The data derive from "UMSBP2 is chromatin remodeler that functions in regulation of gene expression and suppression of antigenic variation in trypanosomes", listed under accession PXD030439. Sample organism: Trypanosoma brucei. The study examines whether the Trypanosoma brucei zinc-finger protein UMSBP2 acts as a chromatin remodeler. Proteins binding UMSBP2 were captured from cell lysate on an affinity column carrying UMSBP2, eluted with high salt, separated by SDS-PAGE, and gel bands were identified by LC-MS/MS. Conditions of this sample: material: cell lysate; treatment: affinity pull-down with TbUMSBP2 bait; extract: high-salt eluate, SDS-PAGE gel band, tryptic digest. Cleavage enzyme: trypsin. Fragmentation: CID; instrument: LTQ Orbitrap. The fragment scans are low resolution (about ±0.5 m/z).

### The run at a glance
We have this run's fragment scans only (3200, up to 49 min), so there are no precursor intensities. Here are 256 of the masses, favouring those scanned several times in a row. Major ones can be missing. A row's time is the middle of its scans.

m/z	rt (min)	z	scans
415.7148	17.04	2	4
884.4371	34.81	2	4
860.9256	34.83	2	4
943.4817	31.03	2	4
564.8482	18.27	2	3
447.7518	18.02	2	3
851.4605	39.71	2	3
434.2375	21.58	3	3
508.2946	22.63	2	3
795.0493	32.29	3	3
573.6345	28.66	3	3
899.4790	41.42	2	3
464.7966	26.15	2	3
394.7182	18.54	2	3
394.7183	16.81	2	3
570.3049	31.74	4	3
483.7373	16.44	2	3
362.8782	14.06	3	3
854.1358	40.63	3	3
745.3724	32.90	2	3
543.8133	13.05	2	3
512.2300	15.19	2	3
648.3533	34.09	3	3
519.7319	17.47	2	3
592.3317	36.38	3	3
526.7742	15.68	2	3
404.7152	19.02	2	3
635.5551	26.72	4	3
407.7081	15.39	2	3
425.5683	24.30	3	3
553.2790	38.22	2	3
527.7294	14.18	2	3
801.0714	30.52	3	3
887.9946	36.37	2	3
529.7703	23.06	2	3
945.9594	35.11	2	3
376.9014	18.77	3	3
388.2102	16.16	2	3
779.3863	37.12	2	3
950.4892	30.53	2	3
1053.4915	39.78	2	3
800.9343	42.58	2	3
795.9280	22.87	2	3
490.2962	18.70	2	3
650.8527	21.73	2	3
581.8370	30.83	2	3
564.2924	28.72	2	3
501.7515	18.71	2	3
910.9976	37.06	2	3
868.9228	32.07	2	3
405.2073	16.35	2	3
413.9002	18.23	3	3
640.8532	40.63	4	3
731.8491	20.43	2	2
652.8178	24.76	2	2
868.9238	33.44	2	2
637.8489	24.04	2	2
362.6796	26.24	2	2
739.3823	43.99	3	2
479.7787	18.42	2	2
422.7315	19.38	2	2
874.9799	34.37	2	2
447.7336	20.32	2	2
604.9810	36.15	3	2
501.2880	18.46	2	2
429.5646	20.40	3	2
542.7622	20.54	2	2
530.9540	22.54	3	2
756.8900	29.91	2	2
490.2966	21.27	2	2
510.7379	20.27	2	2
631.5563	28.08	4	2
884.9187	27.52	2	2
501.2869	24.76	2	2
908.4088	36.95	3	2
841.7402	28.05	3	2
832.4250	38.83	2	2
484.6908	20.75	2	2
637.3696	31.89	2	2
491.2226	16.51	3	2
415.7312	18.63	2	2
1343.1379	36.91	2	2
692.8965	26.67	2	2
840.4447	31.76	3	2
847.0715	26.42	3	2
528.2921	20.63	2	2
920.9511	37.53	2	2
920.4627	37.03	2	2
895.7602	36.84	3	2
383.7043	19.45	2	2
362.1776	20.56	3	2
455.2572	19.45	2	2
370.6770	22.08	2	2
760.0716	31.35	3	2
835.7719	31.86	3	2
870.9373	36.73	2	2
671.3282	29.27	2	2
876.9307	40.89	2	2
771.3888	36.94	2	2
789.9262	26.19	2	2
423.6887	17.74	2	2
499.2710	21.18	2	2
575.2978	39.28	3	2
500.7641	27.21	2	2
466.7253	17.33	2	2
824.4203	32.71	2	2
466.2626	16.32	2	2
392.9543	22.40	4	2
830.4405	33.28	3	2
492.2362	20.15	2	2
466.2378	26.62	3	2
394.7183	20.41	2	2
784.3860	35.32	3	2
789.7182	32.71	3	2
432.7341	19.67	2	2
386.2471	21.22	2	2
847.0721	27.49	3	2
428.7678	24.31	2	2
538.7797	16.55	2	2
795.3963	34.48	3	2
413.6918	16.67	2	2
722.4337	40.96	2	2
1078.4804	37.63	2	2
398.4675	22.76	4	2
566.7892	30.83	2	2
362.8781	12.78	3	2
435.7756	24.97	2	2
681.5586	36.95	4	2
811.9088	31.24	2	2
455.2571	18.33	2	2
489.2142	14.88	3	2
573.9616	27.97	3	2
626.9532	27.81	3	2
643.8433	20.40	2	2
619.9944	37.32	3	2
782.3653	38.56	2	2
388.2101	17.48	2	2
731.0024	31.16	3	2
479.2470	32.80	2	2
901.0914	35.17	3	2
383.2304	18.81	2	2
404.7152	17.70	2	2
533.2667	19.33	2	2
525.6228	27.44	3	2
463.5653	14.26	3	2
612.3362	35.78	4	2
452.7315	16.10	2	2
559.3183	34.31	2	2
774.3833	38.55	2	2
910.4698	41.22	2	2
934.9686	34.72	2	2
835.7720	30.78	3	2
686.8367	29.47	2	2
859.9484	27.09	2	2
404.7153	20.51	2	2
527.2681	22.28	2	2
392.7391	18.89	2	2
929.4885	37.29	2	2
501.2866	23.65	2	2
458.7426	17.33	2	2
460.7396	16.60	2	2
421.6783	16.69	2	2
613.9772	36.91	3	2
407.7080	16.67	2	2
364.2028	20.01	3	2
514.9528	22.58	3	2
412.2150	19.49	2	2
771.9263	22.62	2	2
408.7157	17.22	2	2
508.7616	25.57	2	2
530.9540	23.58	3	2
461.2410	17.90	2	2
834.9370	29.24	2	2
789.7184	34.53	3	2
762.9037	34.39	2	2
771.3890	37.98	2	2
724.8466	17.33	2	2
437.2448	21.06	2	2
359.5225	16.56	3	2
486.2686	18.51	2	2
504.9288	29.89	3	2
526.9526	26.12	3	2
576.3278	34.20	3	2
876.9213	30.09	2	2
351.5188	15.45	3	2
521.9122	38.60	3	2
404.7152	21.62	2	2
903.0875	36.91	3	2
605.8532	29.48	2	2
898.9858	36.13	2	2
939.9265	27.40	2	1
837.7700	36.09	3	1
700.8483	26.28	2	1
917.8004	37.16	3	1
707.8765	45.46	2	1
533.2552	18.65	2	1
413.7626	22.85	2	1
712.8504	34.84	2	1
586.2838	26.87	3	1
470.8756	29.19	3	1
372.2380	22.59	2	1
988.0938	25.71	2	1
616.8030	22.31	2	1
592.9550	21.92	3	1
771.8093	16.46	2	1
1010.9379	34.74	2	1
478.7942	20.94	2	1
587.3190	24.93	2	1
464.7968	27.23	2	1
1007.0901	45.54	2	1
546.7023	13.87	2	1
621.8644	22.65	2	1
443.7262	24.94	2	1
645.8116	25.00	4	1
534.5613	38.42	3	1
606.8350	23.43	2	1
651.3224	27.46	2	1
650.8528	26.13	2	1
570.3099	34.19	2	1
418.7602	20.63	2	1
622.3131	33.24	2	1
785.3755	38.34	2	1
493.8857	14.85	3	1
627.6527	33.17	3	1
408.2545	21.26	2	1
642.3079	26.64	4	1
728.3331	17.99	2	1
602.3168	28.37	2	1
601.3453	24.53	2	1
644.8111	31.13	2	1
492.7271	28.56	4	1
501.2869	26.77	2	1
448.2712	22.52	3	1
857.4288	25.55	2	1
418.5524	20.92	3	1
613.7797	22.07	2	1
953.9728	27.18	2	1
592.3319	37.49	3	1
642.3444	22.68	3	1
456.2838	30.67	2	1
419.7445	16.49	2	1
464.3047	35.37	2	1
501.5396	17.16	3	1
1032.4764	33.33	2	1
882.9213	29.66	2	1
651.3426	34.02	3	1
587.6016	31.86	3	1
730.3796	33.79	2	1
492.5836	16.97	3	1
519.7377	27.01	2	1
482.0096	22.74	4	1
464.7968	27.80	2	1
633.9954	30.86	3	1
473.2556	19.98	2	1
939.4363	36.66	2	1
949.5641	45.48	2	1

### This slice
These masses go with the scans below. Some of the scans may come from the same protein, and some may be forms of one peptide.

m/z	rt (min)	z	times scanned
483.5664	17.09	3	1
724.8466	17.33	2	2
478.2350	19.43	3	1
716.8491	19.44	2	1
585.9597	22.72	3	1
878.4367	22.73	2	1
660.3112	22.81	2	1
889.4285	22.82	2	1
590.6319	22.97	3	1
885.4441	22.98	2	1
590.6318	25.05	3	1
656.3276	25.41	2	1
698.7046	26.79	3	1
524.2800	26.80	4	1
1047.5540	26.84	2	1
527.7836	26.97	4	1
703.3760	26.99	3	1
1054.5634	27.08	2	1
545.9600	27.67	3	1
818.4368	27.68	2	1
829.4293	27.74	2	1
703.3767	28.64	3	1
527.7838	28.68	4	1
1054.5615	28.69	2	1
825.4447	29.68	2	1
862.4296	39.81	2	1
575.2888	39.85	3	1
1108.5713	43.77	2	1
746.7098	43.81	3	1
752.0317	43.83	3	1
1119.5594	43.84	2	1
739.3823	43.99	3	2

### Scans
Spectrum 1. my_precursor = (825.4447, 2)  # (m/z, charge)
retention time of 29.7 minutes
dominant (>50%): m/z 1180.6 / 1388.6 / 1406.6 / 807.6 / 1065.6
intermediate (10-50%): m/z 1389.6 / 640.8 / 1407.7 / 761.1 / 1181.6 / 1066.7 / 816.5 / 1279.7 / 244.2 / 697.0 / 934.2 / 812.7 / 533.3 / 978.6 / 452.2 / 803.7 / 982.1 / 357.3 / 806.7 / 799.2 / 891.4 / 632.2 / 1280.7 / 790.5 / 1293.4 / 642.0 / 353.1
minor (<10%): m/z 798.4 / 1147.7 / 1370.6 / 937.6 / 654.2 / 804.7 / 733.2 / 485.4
Best match: unidentified

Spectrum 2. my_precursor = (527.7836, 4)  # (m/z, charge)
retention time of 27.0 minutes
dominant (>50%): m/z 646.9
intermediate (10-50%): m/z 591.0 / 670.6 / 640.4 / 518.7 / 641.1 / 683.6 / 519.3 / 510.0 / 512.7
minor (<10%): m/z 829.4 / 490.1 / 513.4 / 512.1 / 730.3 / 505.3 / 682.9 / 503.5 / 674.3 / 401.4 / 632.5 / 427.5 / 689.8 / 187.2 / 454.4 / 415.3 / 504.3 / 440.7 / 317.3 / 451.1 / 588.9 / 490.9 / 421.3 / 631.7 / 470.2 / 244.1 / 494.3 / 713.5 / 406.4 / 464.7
Best match: VAC(pam)KEGAVVDSSTSAFKIPK
Chance of being right: 0.35
Lower-ranked matches: something unlisted 0.65
From: Phosphotransferase (Tb10.70.5800, Q38C41), if the peptide is right
Identified fragments:
  244.1 y2
  632.5 y5
  490.1 y9^2+
  591.0 y11^2+
  640.4 y12^2+
  689.8 y13^2+
  646.9 y18^3+
  670.6 y19^3+
  730.3 b7
  829.4 b8
  415.3 b8^2+
  513.4 b10-H2O^2+

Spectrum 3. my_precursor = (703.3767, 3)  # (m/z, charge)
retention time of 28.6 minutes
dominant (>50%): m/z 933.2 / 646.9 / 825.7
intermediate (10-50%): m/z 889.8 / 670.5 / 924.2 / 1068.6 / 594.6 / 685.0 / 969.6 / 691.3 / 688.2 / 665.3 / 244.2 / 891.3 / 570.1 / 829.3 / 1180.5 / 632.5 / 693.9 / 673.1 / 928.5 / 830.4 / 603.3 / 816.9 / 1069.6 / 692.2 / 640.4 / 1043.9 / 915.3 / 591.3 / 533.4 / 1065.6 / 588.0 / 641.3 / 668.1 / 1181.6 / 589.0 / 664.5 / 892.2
Best match: VAC(cam)KE(me)GAVVDSSTSAFKIPK
Chance of being right: 0.35
Lower-ranked matches: something unlisted 0.65
From: Phosphotransferase (Tb10.70.5800, Q38C41), if the peptide is right
Identified fragments:
  244.2 y2
  632.5 y5
  891.3 y8
  1065.6 y10
  533.4 y10^2+
  1180.5 y11
  591.3 y11^2+
  640.4 y12^2+
  825.7 y16^2+
  889.8 y17^2+
  969.6 y18^2+
  646.9 y18^3+
  670.5 y19^3+
  829.3 b8
  928.5 b9
  933.2 b18^2+
  924.2 b18-H2O^2+
  892.2 y8 13C
  1181.6 y11 13C

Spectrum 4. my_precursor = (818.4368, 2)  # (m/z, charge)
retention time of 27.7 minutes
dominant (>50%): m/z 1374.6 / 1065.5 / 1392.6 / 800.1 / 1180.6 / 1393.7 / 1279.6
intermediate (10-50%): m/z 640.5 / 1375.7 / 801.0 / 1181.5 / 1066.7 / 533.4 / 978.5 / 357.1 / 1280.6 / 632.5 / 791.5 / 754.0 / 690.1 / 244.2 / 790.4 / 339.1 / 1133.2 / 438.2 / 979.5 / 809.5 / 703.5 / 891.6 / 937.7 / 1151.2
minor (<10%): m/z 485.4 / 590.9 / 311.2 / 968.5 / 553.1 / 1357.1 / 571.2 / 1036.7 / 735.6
Best match: EGAVVDSSTSAFKIPK
Chance of being right: 0.99
From: Phosphotransferase (Tb10.70.5800, Q38C41)
Identified fragments:
  244.2 y2
  485.4 y4
  632.5 y5
  703.5 y6
  790.4 y7
  891.6 y8
  978.5 y9
  1065.5 y10
  533.4 y10^2+
  1180.6 y11
  590.9 y11^2+
  690.1 y13^2+
  754.0 y15^2+
  571.2 b6
  1392.6 b14
  438.2 b5-H2O
  553.1 b6-H2O
  1374.6 b14-H2O
  339.1 b4-H2O or y3-H2O
  357.1 b4 or y3
  640.5 y12^2+ or b13^2+
  1279.6 y12 or b13
  809.5 p-H2O^2+
  979.5 y9 13C
  1066.7 y10 13C
  1181.5 y11 13C
  1375.7 b14-H2O 13C
  1393.7 b14 13C

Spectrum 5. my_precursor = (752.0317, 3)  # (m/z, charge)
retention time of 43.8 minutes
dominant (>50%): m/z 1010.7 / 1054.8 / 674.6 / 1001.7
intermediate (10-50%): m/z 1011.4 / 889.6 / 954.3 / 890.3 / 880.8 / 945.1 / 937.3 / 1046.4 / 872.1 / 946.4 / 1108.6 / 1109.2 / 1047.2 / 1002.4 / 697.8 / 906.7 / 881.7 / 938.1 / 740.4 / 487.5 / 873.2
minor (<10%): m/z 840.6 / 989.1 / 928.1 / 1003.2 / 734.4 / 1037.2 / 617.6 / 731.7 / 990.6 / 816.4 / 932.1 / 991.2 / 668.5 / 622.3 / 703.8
Best match: YALEGNATDLFDFIASNVKK, carrying a calcium ion in place of two protons (+37.947 Da) at an undetermined site
Chance of being right: 0.40
Lower-ranked matches: something unlisted 0.60
From: Phosphotransferase (Tb10.70.5800, Q38C41), if the peptide is right
Identified fragments:
  906.7 y8
  889.6 y16^2+
  954.3 y17^2+
  1010.7 y18^2+
  697.8 y19^3+
  617.6 b11^2+
  674.6 b12^2+
  840.6 b15^2+
  990.6 b18^2+
  1054.8 b19^2+
  945.1 y17-H2O^2+
  1037.2 y19-H2O^2+
  932.1 b17-H2O^2+

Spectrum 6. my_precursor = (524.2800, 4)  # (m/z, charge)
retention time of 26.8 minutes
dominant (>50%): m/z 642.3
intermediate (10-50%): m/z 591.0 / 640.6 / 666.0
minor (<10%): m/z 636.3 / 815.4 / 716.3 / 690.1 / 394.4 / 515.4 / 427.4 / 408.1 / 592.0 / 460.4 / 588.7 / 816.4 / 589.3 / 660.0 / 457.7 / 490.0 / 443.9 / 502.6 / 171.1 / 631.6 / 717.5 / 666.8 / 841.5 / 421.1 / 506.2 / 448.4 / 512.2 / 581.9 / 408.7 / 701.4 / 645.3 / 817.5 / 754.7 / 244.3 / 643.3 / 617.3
Best match: VAC(cam)KEGAVVDSSTSAFKIPK
Chance of being right: 0.99
From: Phosphotransferase (Tb10.70.5800, Q38C41)
Identified fragments:
  591.0 y11^2+
  394.4 y11^3+
  640.6 y12^2+
  427.4 y12^3+
  690.1 y13^2+
  460.4 y13^3+
  642.3 y18^3+
  666.0 y19^3+
  171.1 b2
  716.3 b7
  815.4 b8
  457.7 b9^2+
  515.4 b10^2+
  636.3 y18-H2O^3+
  717.5 b7 13C
  816.4 b8 13C

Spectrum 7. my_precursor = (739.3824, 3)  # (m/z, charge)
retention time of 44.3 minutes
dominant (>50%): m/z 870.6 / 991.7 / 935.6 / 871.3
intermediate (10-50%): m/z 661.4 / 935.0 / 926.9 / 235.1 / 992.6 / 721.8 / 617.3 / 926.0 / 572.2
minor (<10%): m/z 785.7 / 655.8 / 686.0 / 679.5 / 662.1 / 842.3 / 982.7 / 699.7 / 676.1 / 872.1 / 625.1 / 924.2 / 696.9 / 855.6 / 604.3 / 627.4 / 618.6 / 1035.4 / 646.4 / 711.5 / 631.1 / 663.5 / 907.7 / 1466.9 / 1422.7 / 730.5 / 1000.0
Best match: YALEGNATDLFDFIASNVKK
Chance of being right: 0.90
From: Phosphotransferase (Tb10.70.5800, Q38C41)
Identified fragments:
  646.4 y6
  842.3 y15^2+
  870.6 y16^2+
  935.0 y17^2+
  991.7 y18^2+
  661.4 y18^3+
  235.1 b2
  655.8 b12^2+
  785.7 b14^2+
  1035.4 b19^2+
  926.0 y17-H2O^2+
  982.7 y18-H2O^2+
  631.1 b6-NH3
  679.5 y19-NH3^3+ or y19-H2O^3+

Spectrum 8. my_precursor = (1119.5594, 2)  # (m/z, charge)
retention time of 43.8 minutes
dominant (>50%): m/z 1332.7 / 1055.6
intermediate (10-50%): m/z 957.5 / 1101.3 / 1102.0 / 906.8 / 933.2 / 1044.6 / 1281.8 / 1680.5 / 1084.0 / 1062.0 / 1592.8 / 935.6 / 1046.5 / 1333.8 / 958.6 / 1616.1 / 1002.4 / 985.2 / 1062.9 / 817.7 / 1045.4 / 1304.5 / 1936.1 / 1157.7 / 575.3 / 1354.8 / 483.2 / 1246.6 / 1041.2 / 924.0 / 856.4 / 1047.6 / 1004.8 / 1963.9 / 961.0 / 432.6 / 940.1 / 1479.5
Best match: YALEGNATDLFDFIASNVKK with a sodium ion in place of a proton (+21.982 Da); the site is not settled
Chance of being right: 0.40
Lower-ranked matches: something unlisted 0.60
From: Phosphotransferase (Tb10.70.5800, Q38C41), if the peptide is right
Identified fragments:
  906.8 y8
  1281.8 y11
  957.5 b9
  1332.7 b12
  1592.8 b14
  1963.9 b18
  1046.5 b19^2+
  958.6 b9 13C
  1333.8 b12 13C

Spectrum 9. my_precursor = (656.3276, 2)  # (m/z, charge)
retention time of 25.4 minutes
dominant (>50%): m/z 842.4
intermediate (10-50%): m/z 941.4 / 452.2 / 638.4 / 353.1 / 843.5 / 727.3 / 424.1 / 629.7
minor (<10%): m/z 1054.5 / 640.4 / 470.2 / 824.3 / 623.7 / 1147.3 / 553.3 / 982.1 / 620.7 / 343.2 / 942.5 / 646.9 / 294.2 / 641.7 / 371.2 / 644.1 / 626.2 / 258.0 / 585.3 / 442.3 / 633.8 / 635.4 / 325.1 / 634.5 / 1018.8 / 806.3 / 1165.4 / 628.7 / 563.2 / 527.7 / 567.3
Best match: unidentified

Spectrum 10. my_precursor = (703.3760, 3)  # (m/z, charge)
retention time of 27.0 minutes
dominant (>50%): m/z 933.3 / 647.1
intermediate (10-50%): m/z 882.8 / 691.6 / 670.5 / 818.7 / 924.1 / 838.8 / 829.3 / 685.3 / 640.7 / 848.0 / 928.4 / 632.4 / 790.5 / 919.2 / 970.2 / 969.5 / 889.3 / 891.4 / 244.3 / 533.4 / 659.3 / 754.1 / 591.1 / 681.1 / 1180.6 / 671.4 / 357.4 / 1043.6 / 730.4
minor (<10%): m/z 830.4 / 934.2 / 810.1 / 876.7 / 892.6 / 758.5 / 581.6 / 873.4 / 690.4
Compared with scan 6, the neutral mass is about 14.02 Da heavier. The peaks in common include that scan's y11^2+. Shifted by that mass, divided by the ion's charge: that scan's b8 to 829.3, y18^3+ to 647.1, y19^3+ to 670.5.
Best match: VAC(pam)KEGAVVDSSTSAFKIPK
Chance of being right: 0.70
Lower-ranked matches: something unlisted 0.30
From: Phosphotransferase (Tb10.70.5800, Q38C41), if the peptide is right
Identified fragments:
  244.3 y2
  632.4 y5
  790.5 y7
  891.4 y8
  533.4 y10^2+
  1180.6 y11
  591.1 y11^2+
  754.1 y15^2+
  818.7 y16^2+
  882.8 y17^2+
  969.5 y18^2+
  647.1 y18^3+
  670.5 y19^3+
  659.3 b6
  829.3 b8
  928.4 b9
  1043.6 b10
  876.7 b17^2+
  933.3 b18^2+
  685.3 y6-H2O
  581.6 y11-H2O^2+
  924.1 b18-H2O^2+
  640.7 y12^2+ or y18-H2O^3+
  830.4 b8 13C

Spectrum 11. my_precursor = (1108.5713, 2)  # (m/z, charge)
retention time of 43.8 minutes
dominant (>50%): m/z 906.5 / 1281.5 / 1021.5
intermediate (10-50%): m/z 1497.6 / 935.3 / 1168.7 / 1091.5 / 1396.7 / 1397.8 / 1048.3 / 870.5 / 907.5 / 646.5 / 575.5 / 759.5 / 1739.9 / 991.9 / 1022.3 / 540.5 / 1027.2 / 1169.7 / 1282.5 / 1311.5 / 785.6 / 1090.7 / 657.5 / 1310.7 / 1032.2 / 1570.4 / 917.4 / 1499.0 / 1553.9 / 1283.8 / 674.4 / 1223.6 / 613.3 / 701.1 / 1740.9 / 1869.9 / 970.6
Same neutral mass as scan 7, at another charge and at about the same time. The peaks in common include scan 7's y6, y16^2+ and y18^2+.
Best match: YALEGNATDLFDFIASNVKK
Chance of being right: 0.99
From: Phosphotransferase (Tb10.70.5800, Q38C41)
Identified fragments:
  575.5 y5
  646.5 y6
  759.5 y7
  906.5 y8
  1021.5 y9
  1168.7 y10
  1281.5 y11
  1396.7 y12
  1497.6 y13
  1739.9 y16
  870.5 y16^2+
  991.9 y18^2+
  1027.2 y19^2+
  935.3 b9
  1048.3 b10
  1310.7 b12
  701.1 b7-H2O
  917.4 b9-H2O
  907.5 y8 13C
  1022.3 y9 13C
  1169.7 y10 13C
  1282.5 y11 13C
  1397.8 y12 13C
  1740.9 y16 13C

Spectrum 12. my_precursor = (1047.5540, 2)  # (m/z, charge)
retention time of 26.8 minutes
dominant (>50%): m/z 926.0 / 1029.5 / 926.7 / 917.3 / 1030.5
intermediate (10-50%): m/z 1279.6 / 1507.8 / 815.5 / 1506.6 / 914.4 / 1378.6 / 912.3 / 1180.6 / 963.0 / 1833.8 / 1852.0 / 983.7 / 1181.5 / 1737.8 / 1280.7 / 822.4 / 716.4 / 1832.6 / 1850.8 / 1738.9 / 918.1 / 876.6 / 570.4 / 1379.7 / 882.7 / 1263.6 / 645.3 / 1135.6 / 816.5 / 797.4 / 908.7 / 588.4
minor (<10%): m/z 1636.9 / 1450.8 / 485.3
Relative to scan 4, the neutral mass is about 458.23 Da heavier. Shared peaks include that scan's y4 and y11. Shifted by that mass: scan 4's b6 to 1029.5 (b10 here), b14 to 1850.8 (b18 here).
Best match: VAC(cam)KEGAVVDSSTSAFKIPK
Chance of being right: 0.99
From: Phosphotransferase (Tb10.70.5800, Q38C41)
Identified fragments:
  485.3 y4
  1180.6 y11
  1279.6 y12
  1378.6 y13
  1506.6 y15
  882.7 y17^2+
  588.4 b5
  645.3 b6
  716.4 b7
  815.5 b8
  914.4 b9
  1029.5 b10
  1737.8 b17
  1850.8 b18
  926.0 b18^2+
  570.4 b5-H2O
  797.4 b8-H2O
  1833.8 b18-NH3
  816.5 b8 13C
  1030.5 b10 13C
  1181.5 y11 13C
  1280.7 y12 13C
  1379.7 y13 13C
  1507.8 y15 13C
  1738.9 b17 13C
  1852.0 b18 13C

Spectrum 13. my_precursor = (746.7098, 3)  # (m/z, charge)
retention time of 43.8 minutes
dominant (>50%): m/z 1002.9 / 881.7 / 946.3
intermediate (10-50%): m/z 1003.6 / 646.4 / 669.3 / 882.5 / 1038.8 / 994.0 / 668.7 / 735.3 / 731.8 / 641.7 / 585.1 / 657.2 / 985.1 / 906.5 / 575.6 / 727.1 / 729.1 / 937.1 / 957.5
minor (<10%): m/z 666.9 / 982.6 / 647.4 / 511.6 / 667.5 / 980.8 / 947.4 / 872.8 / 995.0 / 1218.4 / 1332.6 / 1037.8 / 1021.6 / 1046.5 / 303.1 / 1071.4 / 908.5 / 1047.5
Compared with scan 11, this peptide measures about 21.98 Da heavier. Shared peaks include scan 11's y5, y6, y8 and y9. Moved by the same mass, divided by the ion's charge: scan 11's b9 to 957.5, b12 to 1332.6, y16^2+ to 881.7, y18^2+ to 1002.9.
Best match: YALEGNATDLFDFIASNVKK, carrying a sodium ion in place of a proton (+21.982 Da) at an undetermined site
Chance of being right: 0.90
From: Phosphotransferase (Tb10.70.5800, Q38C41)
Identified fragments:
  575.6 y5
  646.4 y6
  906.5 y8
  1021.6 y9
  511.6 y9^2+
  585.1 y10^2+
  641.7 y11^2+
  881.7 y16^2+
  946.3 y17^2+
  1002.9 y18^2+
  957.5 b9
  1332.6 b12
  666.9 b12^2+
  982.6 b18^2+
  1046.5 b19^2+
  937.1 y17-H2O^2+
  647.4 y6 13C

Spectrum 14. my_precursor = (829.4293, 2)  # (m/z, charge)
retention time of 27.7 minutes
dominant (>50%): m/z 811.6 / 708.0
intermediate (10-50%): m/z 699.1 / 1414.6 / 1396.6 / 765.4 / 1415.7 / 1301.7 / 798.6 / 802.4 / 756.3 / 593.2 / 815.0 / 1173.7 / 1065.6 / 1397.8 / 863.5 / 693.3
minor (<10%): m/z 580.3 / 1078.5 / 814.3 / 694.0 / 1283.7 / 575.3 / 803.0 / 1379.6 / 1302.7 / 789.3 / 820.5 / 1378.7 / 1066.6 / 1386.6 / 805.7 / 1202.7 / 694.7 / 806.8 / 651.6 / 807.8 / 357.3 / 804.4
Best match: EGAVVDSSTSAFKIPK, carrying a sodium ion in place of a proton (+21.982 Da) at an undetermined site
Chance of being right: 0.40
Lower-ranked matches: something unlisted 0.60
From: Phosphotransferase (Tb10.70.5800, Q38C41), if the peptide is right
Identified fragments:
  1065.6 y10
  1202.7 y11
  1301.7 y12
  593.2 b6
  1173.7 b12
  1414.6 b14
  708.0 b14^2+
  575.3 b6-H2O
  1396.6 b14-H2O
  699.1 b14-H2O^2+
  1386.6 a14
  1283.7 y12-H2O or b13-H2O
  820.5 p-H2O^2+
  1066.6 y10 13C
  1302.7 y12 13C
  1397.8 b14-H2O 13C
  1415.7 b14 13C

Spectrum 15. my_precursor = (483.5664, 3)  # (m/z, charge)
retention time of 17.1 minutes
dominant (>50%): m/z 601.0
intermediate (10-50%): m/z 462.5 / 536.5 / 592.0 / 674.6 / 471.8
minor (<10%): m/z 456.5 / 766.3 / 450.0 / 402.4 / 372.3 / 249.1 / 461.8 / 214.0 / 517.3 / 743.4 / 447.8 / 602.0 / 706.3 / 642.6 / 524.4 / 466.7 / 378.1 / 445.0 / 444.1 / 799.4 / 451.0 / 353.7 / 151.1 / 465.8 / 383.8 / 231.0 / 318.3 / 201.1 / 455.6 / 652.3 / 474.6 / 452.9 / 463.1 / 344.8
Best match: TM(ox)ETRAPEDLNR
Chance of being right: 0.99
From: Phosphotransferase (Tb10.70.5800, Q38C41)
Identified fragments:
  517.3 y4
  743.4 y6
  372.3 y6^2+
  536.5 y9^2+
  601.0 y10^2+
  674.6 y11^2+
  450.0 y11^3+
  249.1 b2
  706.3 b6
  524.4 b9^2+
  592.0 y10-H2O^2+

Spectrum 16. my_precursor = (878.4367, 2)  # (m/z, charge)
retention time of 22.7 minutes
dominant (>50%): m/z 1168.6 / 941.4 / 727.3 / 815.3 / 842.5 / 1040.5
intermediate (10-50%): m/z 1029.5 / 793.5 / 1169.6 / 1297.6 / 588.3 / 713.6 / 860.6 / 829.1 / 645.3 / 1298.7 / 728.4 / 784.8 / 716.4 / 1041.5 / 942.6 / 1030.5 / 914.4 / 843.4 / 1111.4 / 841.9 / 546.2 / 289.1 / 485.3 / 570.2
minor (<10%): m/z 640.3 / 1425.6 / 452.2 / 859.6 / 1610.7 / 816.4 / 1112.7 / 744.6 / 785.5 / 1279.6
Relative to scan 12, the neutral mass is about 338.23 Da lighter. Recurring here: that scan's b5, b6, b7, b8, b9 and b10. Moved by the same mass, divided by the ion's charge: that scan's y11 to 842.5 (y8 here), y12 to 941.4 (y9 here), y13 to 1040.5 (y10 here), y15 to 1168.6 (y12 here), y17^2+ to 713.6 (y14^2+ here).
Best match: VAC(cam)KEGAVVDSSTSAFK
Chance of being right: 0.99
From: Phosphotransferase (Tb10.70.5800, Q38C41)
Identified fragments:
  452.2 y4
  640.3 y6
  727.3 y7
  842.5 y8
  941.4 y9
  1040.5 y10
  1111.4 y11
  1168.6 y12
  1297.6 y13
  1425.6 y14
  713.6 y14^2+
  793.5 y15^2+
  829.1 y16^2+
  588.3 b5
  645.3 b6
  716.4 b7
  815.3 b8
  914.4 b9
  1029.5 b10
  1279.6 y13-H2O
  570.2 b5-H2O
  728.4 y7 13C
  816.4 b8 13C
  843.4 y8 13C
  1030.5 b10 13C
  1041.5 y10 13C
  1169.6 y12 13C
  1298.7 y13 13C

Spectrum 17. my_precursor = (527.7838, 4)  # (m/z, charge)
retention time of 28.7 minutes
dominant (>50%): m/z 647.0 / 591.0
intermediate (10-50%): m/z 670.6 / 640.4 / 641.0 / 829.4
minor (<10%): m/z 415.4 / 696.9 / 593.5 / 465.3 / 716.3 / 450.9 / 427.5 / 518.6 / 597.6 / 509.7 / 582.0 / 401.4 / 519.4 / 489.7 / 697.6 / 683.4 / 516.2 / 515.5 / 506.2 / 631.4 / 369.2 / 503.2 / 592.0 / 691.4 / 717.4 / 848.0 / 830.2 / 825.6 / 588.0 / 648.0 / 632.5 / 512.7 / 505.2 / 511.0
Best match: unknown

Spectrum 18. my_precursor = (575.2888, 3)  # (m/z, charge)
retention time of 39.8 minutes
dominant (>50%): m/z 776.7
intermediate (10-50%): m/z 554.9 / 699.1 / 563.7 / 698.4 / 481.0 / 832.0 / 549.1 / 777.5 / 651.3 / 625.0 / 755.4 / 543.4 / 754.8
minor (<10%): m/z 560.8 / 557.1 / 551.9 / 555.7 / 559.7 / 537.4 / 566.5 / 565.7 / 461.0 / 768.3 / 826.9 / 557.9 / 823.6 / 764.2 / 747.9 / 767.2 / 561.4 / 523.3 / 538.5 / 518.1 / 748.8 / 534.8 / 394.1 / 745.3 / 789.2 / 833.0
Best match: ATGVFYALDLGGTNFR plus a sodium ion in place of a proton (+21.982 Da), site not determined
Chance of being right: 0.90
From: Phosphotransferase (Tb10.70.5800, Q38C41)
Identified fragments:
  651.3 y6
  543.4 y10^2+
  625.0 y11^2+
  698.4 y12^2+
  747.9 y13^2+
  776.7 y14^2+
  826.9 y15^2+
  823.6 b8
  481.0 b9^2+

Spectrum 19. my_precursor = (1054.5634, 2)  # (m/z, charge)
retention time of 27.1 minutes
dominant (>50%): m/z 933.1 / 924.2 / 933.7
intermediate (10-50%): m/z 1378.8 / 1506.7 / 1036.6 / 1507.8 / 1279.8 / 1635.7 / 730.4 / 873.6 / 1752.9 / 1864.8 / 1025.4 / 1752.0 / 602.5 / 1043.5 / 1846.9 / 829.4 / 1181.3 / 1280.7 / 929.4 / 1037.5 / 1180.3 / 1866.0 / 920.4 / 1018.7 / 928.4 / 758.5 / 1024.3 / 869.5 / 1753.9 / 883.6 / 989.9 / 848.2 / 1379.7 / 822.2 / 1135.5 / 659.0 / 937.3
Best match: VAC(pam)KEGAVVDSSTSAFKIPK
Chance of being right: 0.30
Lower-ranked matches: something unlisted 0.70
From: Phosphotransferase (Tb10.70.5800, Q38C41), if the peptide is right
Identified fragments:
  1279.8 y12
  1378.8 y13
  1506.7 y15
  1635.7 y16
  602.5 b5
  730.4 b7
  829.4 b8
  928.4 b9
  1043.5 b10
  1752.0 b17
  1864.8 b18
  933.1 b18^2+
  1025.4 b10-H2O
  1846.9 b18-H2O
  924.2 b18-H2O^2+
  873.6 y8-H2O or y17-H2O^2+
  1280.7 y12 13C
  1379.7 y13 13C
  1507.8 y15 13C
  1752.9 b17 13C

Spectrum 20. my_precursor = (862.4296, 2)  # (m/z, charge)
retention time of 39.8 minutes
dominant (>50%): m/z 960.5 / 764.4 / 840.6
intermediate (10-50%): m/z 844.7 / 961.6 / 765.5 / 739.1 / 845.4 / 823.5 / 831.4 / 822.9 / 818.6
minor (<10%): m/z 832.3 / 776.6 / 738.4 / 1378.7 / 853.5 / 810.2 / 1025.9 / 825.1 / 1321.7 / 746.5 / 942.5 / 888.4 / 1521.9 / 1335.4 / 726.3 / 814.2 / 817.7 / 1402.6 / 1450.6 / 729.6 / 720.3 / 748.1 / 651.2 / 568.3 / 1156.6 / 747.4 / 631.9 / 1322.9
Best match: no peptide assigned

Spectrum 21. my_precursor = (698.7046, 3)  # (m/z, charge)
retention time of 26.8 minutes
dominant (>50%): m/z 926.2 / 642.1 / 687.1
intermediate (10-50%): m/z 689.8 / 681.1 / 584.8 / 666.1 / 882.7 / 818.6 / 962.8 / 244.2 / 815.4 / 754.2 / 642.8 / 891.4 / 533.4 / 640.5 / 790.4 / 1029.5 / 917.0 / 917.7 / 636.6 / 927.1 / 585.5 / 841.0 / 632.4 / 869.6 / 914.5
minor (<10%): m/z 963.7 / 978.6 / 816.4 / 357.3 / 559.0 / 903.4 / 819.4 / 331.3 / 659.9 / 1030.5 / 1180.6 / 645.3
The same neutral mass as scan 6, at another charge and at about the same time. Recurring here: scan 6's b8, y12^2+, y13^2+, y18^3+ and y19^3+.
Best match: VAC(cam)KEGAVVDSSTSAFKIPK
Chance of being right: 0.99
From: Phosphotransferase (Tb10.70.5800, Q38C41)
Identified fragments:
  244.2 y2
  357.3 y3
  632.4 y5
  790.4 y7
  978.6 y9
  533.4 y10^2+
  1180.6 y11
  640.5 y12^2+
  689.8 y13^2+
  754.2 y15^2+
  818.6 y16^2+
  882.7 y17^2+
  962.8 y18^2+
  642.1 y18^3+
  666.1 y19^3+
  331.3 b3
  645.3 b6
  815.4 b8
  914.5 b9
  1029.5 b10
  559.0 b11^2+
  869.6 b17^2+
  926.2 b18^2+
  681.1 y13-H2O^2+
  917.0 b18-H2O^2+
  816.4 b8 13C
  1030.5 b10 13C

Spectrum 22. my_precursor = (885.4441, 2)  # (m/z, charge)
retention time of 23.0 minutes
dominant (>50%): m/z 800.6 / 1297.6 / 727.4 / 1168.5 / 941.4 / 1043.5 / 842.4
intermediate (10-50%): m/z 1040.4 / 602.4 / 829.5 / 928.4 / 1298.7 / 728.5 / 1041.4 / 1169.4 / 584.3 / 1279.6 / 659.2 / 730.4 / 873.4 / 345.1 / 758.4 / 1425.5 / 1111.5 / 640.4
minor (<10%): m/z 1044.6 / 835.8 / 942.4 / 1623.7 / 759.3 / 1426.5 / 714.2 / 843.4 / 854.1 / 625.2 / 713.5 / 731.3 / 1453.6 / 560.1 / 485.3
Relative to scan 16, the neutral mass is about 14.01 Da heavier. Shared peaks include that scan's y7, y8, y9, y10, y11, y12, y13 and y14. Moved by the same mass: scan 16's b5 to 602.4, b6 to 659.2, b7 to 730.4, b8 to 829.5, b9 to 928.4.
Best match: VAC(pam)KEGAVVDSSTSAFK
Chance of being right: 0.90
From: Phosphotransferase (Tb10.70.5800, Q38C41)
Identified fragments:
  640.4 y6
  727.4 y7
  842.4 y8
  941.4 y9
  1040.4 y10
  1111.5 y11
  1168.5 y12
  1297.6 y13
  1425.5 y14
  800.6 y15^2+
  835.8 y16^2+
  345.1 b3
  602.4 b5
  659.2 b6
  730.4 b7
  829.5 b8
  928.4 b9
  1043.5 b10
  1623.7 b16
  1279.6 y13-H2O
  584.3 b5-H2O
  728.5 y7 13C
  731.3 b7 13C
  843.4 y8 13C
  942.4 y9 13C
  1041.4 y10 13C
  1044.6 b10 13C
  1169.4 y12 13C
  1298.7 y13 13C
  1426.5 y14 13C

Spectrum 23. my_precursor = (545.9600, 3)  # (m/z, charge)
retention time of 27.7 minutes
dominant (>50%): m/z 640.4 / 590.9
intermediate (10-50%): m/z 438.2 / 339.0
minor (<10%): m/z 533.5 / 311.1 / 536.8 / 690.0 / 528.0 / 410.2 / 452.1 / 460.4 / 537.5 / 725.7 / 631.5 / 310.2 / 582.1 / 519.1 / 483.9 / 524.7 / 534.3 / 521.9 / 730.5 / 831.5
Same neutral mass as scan 4, at another charge and at about the same time. Shared peaks include scan 4's y10^2+, y11^2+ and y13^2+.
Best match: EGAVVDSSTSAFKIPK
Chance of being right: 0.90
From: Phosphotransferase (Tb10.70.5800, Q38C41)
Identified fragments:
  533.5 y10^2+
  590.9 y11^2+
  690.0 y13^2+
  460.4 y13^3+
  339.0 b4-H2O
  438.2 b5-H2O
  640.4 y12^2+ or b13^2+

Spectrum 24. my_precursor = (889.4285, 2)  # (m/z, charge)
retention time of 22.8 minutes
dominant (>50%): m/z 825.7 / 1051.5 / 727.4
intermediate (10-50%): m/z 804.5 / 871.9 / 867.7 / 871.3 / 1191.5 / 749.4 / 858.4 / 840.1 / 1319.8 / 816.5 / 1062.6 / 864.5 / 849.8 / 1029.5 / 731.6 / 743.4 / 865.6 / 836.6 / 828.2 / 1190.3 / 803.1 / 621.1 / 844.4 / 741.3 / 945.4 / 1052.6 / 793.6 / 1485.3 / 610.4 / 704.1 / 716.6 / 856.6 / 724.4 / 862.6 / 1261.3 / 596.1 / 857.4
Against scan 16, this peptide measures about 21.98 Da heavier. The peaks in common include scan 16's y7. Moved by the same mass, divided by the ion's charge: scan 16's b10 to 1051.5, y8 to 864.5, y10 to 1062.6, y14^2+ to 724.4, y15^2+ to 804.5.
Best match: VAC(cam)KEGAVVDSSTSAFK with a sodium ion in place of a proton (+21.982 Da) (unlocalised)
Chance of being right: 0.90
From: Phosphotransferase (Tb10.70.5800, Q38C41)
Identified fragments:
  727.4 y7
  864.5 y8
  1062.6 y10
  596.1 y12^2+
  724.4 y14^2+
  804.5 y15^2+
  840.1 y16^2+
  1051.5 b10
  816.5 b16^2+
  945.4 y9-H2O
  1052.6 b10 13C

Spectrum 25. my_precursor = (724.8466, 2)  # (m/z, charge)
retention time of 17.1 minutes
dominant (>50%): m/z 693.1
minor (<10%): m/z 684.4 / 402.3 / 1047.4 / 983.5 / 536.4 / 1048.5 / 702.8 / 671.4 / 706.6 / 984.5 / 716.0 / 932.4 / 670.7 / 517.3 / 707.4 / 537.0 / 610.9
Same neutral mass as scan 15, at another charge and at about the same time. Recurring here: scan 15's b6, y4 and y9^2+.
Best match: TM(ox)ETRAPEDLNR
Chance of being right: 0.90
From: Phosphotransferase (Tb10.70.5800, Q38C41)
Identified fragments:
  402.3 y3
  517.3 y4
  536.4 y9^2+
  706.6 b6
  932.4 b8
  1047.4 b9
  716.0 p-H2O^2+
  1048.5 b9 13C

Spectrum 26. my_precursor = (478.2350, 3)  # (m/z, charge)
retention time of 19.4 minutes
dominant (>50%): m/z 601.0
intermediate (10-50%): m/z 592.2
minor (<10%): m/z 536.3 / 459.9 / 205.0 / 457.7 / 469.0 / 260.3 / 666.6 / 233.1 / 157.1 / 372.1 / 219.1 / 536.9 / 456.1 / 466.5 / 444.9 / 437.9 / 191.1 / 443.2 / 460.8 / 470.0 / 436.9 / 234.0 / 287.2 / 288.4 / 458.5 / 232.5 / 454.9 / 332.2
Compared with scan 15, this peptide measures about 15.99 Da lighter. Shared peaks include that scan's y6^2+, y9^2+ and y10^2+. Shifted by that mass, divided by the ion's charge: that scan's b2 to 233.1, y11^2+ to 666.6.
Best match: TMETRAPEDLNR
Chance of being right: 0.90
From: Phosphotransferase (Tb10.70.5800, Q38C41)
Identified fragments:
  372.1 y6^2+
  536.3 y9^2+
  601.0 y10^2+
  666.6 y11^2+
  233.1 b2
  157.1 y1-H2O
  205.0 a2
  592.2 y10-H2O^2+ or y10-NH3^2+

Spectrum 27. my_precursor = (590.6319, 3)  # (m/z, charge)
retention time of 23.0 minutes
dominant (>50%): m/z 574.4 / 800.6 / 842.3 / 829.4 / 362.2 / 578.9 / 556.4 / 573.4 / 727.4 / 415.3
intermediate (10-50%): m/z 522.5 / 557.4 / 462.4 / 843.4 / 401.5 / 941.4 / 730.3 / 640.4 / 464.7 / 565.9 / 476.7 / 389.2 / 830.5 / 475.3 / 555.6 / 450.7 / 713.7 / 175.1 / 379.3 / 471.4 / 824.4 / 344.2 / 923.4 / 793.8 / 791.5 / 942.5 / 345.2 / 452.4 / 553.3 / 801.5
The same neutral mass as scan 22, in a different charge state and at about the same time. The peaks in common include scan 22's b7, b8, y6, y7, y8, y9 and y15^2+.
Best match: VAC(pam)KEGAVVDSSTSAFK
Chance of being right: 0.70
Lower-ranked matches: something unlisted 0.30
From: Phosphotransferase (Tb10.70.5800, Q38C41), if the peptide is right
Identified fragments:
  452.4 y4
  553.3 y5
  640.4 y6
  727.4 y7
  842.3 y8
  941.4 y9
  471.4 y9^2+
  556.4 y11^2+
  713.7 y14^2+
  800.6 y15^2+
  730.3 b7
  829.4 b8
  415.3 b8^2+
  464.7 b9^2+
  522.5 b10^2+
  565.9 b11^2+
  791.5 y15-H2O^2+
  830.5 b8 13C
  843.4 y8 13C
  942.5 y9 13C

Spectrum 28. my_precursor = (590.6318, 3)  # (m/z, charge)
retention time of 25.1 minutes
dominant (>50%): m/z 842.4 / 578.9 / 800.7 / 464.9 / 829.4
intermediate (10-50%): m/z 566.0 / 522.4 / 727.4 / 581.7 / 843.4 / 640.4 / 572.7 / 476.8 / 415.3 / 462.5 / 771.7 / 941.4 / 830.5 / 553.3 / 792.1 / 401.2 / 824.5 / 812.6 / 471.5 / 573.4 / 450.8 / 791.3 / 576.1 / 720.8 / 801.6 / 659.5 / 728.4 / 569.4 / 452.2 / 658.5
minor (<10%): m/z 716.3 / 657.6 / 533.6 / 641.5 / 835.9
Against scan 16, this peptide measures about 14.01 Da heavier. The peaks in common include that scan's y4, y6, y7, y8 and y9. Shifted by that mass, divided by the ion's charge: that scan's b8 to 829.4, y15^2+ to 800.7, y16^2+ to 835.9.
Best match: VAC(cam)KE(me)GAVVDSSTSAFK
Chance of being right: 0.70
Lower-ranked matches: VAC(cam)K(me)EGAVVDSSTSAFK 0.15; something unlisted 0.15
The site of the modification is ambiguous.
From: Phosphotransferase (Tb10.70.5800, Q38C41)
Identified fragments for the leading candidate:
  452.2 y4
  553.3 y5
  640.4 y6
  727.4 y7
  842.4 y8
  941.4 y9
  471.5 y9^2+
  800.7 y15^2+
  835.9 y16^2+
  829.4 b8
  415.3 b8^2+
  464.9 b9^2+
  522.4 b10^2+
  566.0 b11^2+
  812.6 b16^2+
  641.5 y6 13C
  728.4 y7 13C
  830.5 b8 13C
  843.4 y8 13C

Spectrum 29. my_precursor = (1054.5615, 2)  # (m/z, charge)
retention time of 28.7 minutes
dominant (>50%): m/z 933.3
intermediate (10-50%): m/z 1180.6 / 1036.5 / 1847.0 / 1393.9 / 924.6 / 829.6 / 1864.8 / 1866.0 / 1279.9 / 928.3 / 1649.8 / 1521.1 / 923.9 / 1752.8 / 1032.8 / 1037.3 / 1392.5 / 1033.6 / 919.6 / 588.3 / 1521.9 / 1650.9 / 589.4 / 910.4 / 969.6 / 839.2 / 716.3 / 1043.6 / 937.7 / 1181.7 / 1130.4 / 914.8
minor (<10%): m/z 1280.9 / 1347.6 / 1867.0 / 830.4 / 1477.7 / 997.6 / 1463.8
Best match: no reliable match

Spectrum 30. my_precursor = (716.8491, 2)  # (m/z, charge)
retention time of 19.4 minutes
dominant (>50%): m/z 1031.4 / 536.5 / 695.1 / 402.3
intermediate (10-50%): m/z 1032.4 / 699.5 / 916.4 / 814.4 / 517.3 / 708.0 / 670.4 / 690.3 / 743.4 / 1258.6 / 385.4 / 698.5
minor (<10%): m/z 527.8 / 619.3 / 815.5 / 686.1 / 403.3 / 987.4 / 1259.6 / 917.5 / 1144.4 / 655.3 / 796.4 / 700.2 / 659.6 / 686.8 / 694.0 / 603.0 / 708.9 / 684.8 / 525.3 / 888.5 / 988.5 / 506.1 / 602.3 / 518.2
Against scan 15, the neutral mass is about 15.99 Da lighter. Shared peaks include that scan's y4, y6 and y9^2+. Shifted by that mass: that scan's b6 to 690.3.
Best match: TMETRAPEDLNR
Chance of being right: 0.99
From: Phosphotransferase (Tb10.70.5800, Q38C41)
Identified fragments:
  402.3 y3
  517.3 y4
  743.4 y6
  814.4 y7
  536.5 y9^2+
  619.3 b5
  690.3 b6
  916.4 b8
  1031.4 b9
  1258.6 b11
  796.4 y7-H2O
  602.3 b5-NH3
  888.5 a8
  385.4 b7-H2O^2+ or y3-NH3
  708.0 p-H2O^2+
  403.3 y3 13C
  518.2 y4 13C
  815.5 y7 13C
  917.5 b8 13C
  1032.4 b9 13C
  1259.6 b11 13C

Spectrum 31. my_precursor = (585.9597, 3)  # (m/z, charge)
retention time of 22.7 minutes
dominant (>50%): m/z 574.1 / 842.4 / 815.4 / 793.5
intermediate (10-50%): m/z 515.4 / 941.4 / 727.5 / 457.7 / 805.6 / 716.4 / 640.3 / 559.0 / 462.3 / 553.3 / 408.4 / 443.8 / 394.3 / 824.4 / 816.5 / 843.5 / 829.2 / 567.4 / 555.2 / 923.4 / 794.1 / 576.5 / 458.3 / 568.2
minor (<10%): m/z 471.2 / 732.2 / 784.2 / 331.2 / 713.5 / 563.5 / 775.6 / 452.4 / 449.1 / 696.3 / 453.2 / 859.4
The same neutral mass as scan 16, at another charge and at about the same time. The peaks in common include scan 16's y4, y6, y7, y8, y9, y14^2+, y15^2+ and y16^2+.
Best match: VAC(cam)KEGAVVDSSTSAFK
Chance of being right: 0.99
From: Phosphotransferase (Tb10.70.5800, Q38C41)
Identified fragments:
  452.4 y4
  553.3 y5
  640.3 y6
  727.5 y7
  842.4 y8
  941.4 y9
  471.2 y9^2+
  713.5 y14^2+
  793.5 y15^2+
  829.2 y16^2+
  331.2 b3
  716.4 b7
  815.4 b8
  408.4 b8^2+
  457.7 b9^2+
  515.4 b10^2+
  559.0 b11^2+
  696.3 b14^2+
  732.2 b15^2+
  805.6 b16^2+
  824.4 y8-H2O
  923.4 y9-H2O
  462.3 y9-H2O^2+
  816.5 b8 13C
  843.5 y8 13C

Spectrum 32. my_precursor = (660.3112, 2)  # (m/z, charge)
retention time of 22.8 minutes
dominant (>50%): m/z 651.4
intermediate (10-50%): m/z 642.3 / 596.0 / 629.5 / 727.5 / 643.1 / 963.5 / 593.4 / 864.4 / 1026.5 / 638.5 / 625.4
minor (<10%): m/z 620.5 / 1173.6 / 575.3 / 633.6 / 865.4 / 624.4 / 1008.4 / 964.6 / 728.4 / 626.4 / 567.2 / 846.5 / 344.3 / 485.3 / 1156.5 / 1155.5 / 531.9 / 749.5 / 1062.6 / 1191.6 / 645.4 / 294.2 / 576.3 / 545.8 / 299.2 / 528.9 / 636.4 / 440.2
Against scan 24, the neutral mass is about 458.23 Da lighter. Recurring here: that scan's y7, y8, y10 and y12^2+. Shifted by that mass: scan 24's b10 to 593.4 (b6 here).
Best match: EGAVVDSSTSAFK plus a sodium ion in place of a proton (+21.982 Da), site not determined
Chance of being right: 0.90
From: Phosphotransferase (Tb10.70.5800, Q38C41)
Identified fragments:
  294.2 y2
  727.5 y7
  864.4 y8
  963.5 y9
  1062.6 y10
  531.9 y10^2+
  567.2 y11^2+
  596.0 y12^2+
  593.4 b6
  1026.5 b11
  846.5 y8-H2O
  575.3 b6-H2O
  749.5 b8-H2O
  1155.5 b12-H2O
  1156.5 b12-NH3
  651.4 p-H2O^2+
  728.4 y7 13C
  865.4 y8 13C
  964.6 y9 13C

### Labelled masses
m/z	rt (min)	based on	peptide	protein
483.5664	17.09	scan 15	TM(ox)ETRAPEDLNR	Phosphotransferase (Q38C41)
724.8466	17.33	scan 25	TM(ox)ETRAPEDLNR	Phosphotransferase (Q38C41)
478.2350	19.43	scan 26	TMETRAPEDLNR	Phosphotransferase (Q38C41)
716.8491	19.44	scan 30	TMETRAPEDLNR	Phosphotransferase (Q38C41)
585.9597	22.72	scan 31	VAC(cam)KEGAVVDSSTSAFK	Phosphotransferase (Q38C41)
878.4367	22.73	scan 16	VAC(cam)KEGAVVDSSTSAFK	Phosphotransferase (Q38C41)
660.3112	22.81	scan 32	EGAVVDSSTSAFK with a sodium ion in place of a proton (+21.982 Da) (unlocalised)	Phosphotransferase (Q38C41)
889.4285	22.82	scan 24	VAC(cam)KEGAVVDSSTSAFK with a sodium ion in place of a proton (+21.982 Da) (unlocalised)	Phosphotransferase (Q38C41)
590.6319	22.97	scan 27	VAC(pam)KEGAVVDSSTSAFK (uncertain)	Phosphotransferase (Q38C41), if the peptide is right
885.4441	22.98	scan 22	VAC(pam)KEGAVVDSSTSAFK	Phosphotransferase (Q38C41)
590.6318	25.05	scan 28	VAC(cam)KE(me)GAVVDSSTSAFK (site uncertain)	Phosphotransferase (Q38C41)
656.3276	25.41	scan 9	unassigned	-
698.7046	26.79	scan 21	VAC(cam)KEGAVVDSSTSAFKIPK	Phosphotransferase (Q38C41)
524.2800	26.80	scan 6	VAC(cam)KEGAVVDSSTSAFKIPK	Phosphotransferase (Q38C41)
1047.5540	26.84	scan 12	VAC(cam)KEGAVVDSSTSAFKIPK	Phosphotransferase (Q38C41)
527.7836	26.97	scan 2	VAC(pam)KEGAVVDSSTSAFKIPK (only a guess)	Phosphotransferase (Q38C41), if the peptide is right
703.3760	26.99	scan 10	VAC(pam)KEGAVVDSSTSAFKIPK (uncertain)	Phosphotransferase (Q38C41), if the peptide is right
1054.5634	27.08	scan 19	VAC(pam)KEGAVVDSSTSAFKIPK (only a guess)	Phosphotransferase (Q38C41), if the peptide is right
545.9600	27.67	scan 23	EGAVVDSSTSAFKIPK	Phosphotransferase (Q38C41)
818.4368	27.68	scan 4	EGAVVDSSTSAFKIPK	Phosphotransferase (Q38C41)
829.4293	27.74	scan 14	EGAVVDSSTSAFKIPK with a sodium ion in place of a proton (+21.982 Da) (unlocalised) (only a guess)	Phosphotransferase (Q38C41), if the peptide is right
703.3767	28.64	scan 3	VAC(cam)KE(me)GAVVDSSTSAFKIPK (only a guess)	Phosphotransferase (Q38C41), if the peptide is right
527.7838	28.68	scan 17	unassigned	-
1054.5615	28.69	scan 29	unassigned	-
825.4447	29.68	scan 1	unassigned	-
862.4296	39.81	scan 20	unassigned	-
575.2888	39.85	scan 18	ATGVFYALDLGGTNFR, carrying a sodium ion in place of a proton (+21.982 Da) at an undetermined site	Phosphotransferase (Q38C41)
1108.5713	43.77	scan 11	YALEGNATDLFDFIASNVKK	Phosphotransferase (Q38C41)
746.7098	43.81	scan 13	YALEGNATDLFDFIASNVKK plus a sodium ion in place of a proton (+21.982 Da), site not determined	Phosphotransferase (Q38C41)
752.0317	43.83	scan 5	YALEGNATDLFDFIASNVKK with a calcium ion in place of two protons (+37.947 Da); the site is not settled (only a guess)	Phosphotransferase (Q38C41), if the peptide is right
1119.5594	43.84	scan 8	YALEGNATDLFDFIASNVKK and a sodium ion in place of a proton (+21.982 Da), position not fixed by the fragments (only a guess)	Phosphotransferase (Q38C41), if the peptide is right
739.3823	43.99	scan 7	YALEGNATDLFDFIASNVKK	Phosphotransferase (Q38C41)

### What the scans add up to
- Scans 4, 6, 7, 11, 12, 13, 15, 16, 18, 21, 22, 23, 24, 25, 26, 28, 30, 31 and 32: 7 peptides of Phosphotransferase (Tb10.70.5800, Q38C41). These scans cover residues 82-97 and 101-152 of its 471 residues. Scans 2, 3, 5, 8, 10, 14, 19 and 27 may belong here too.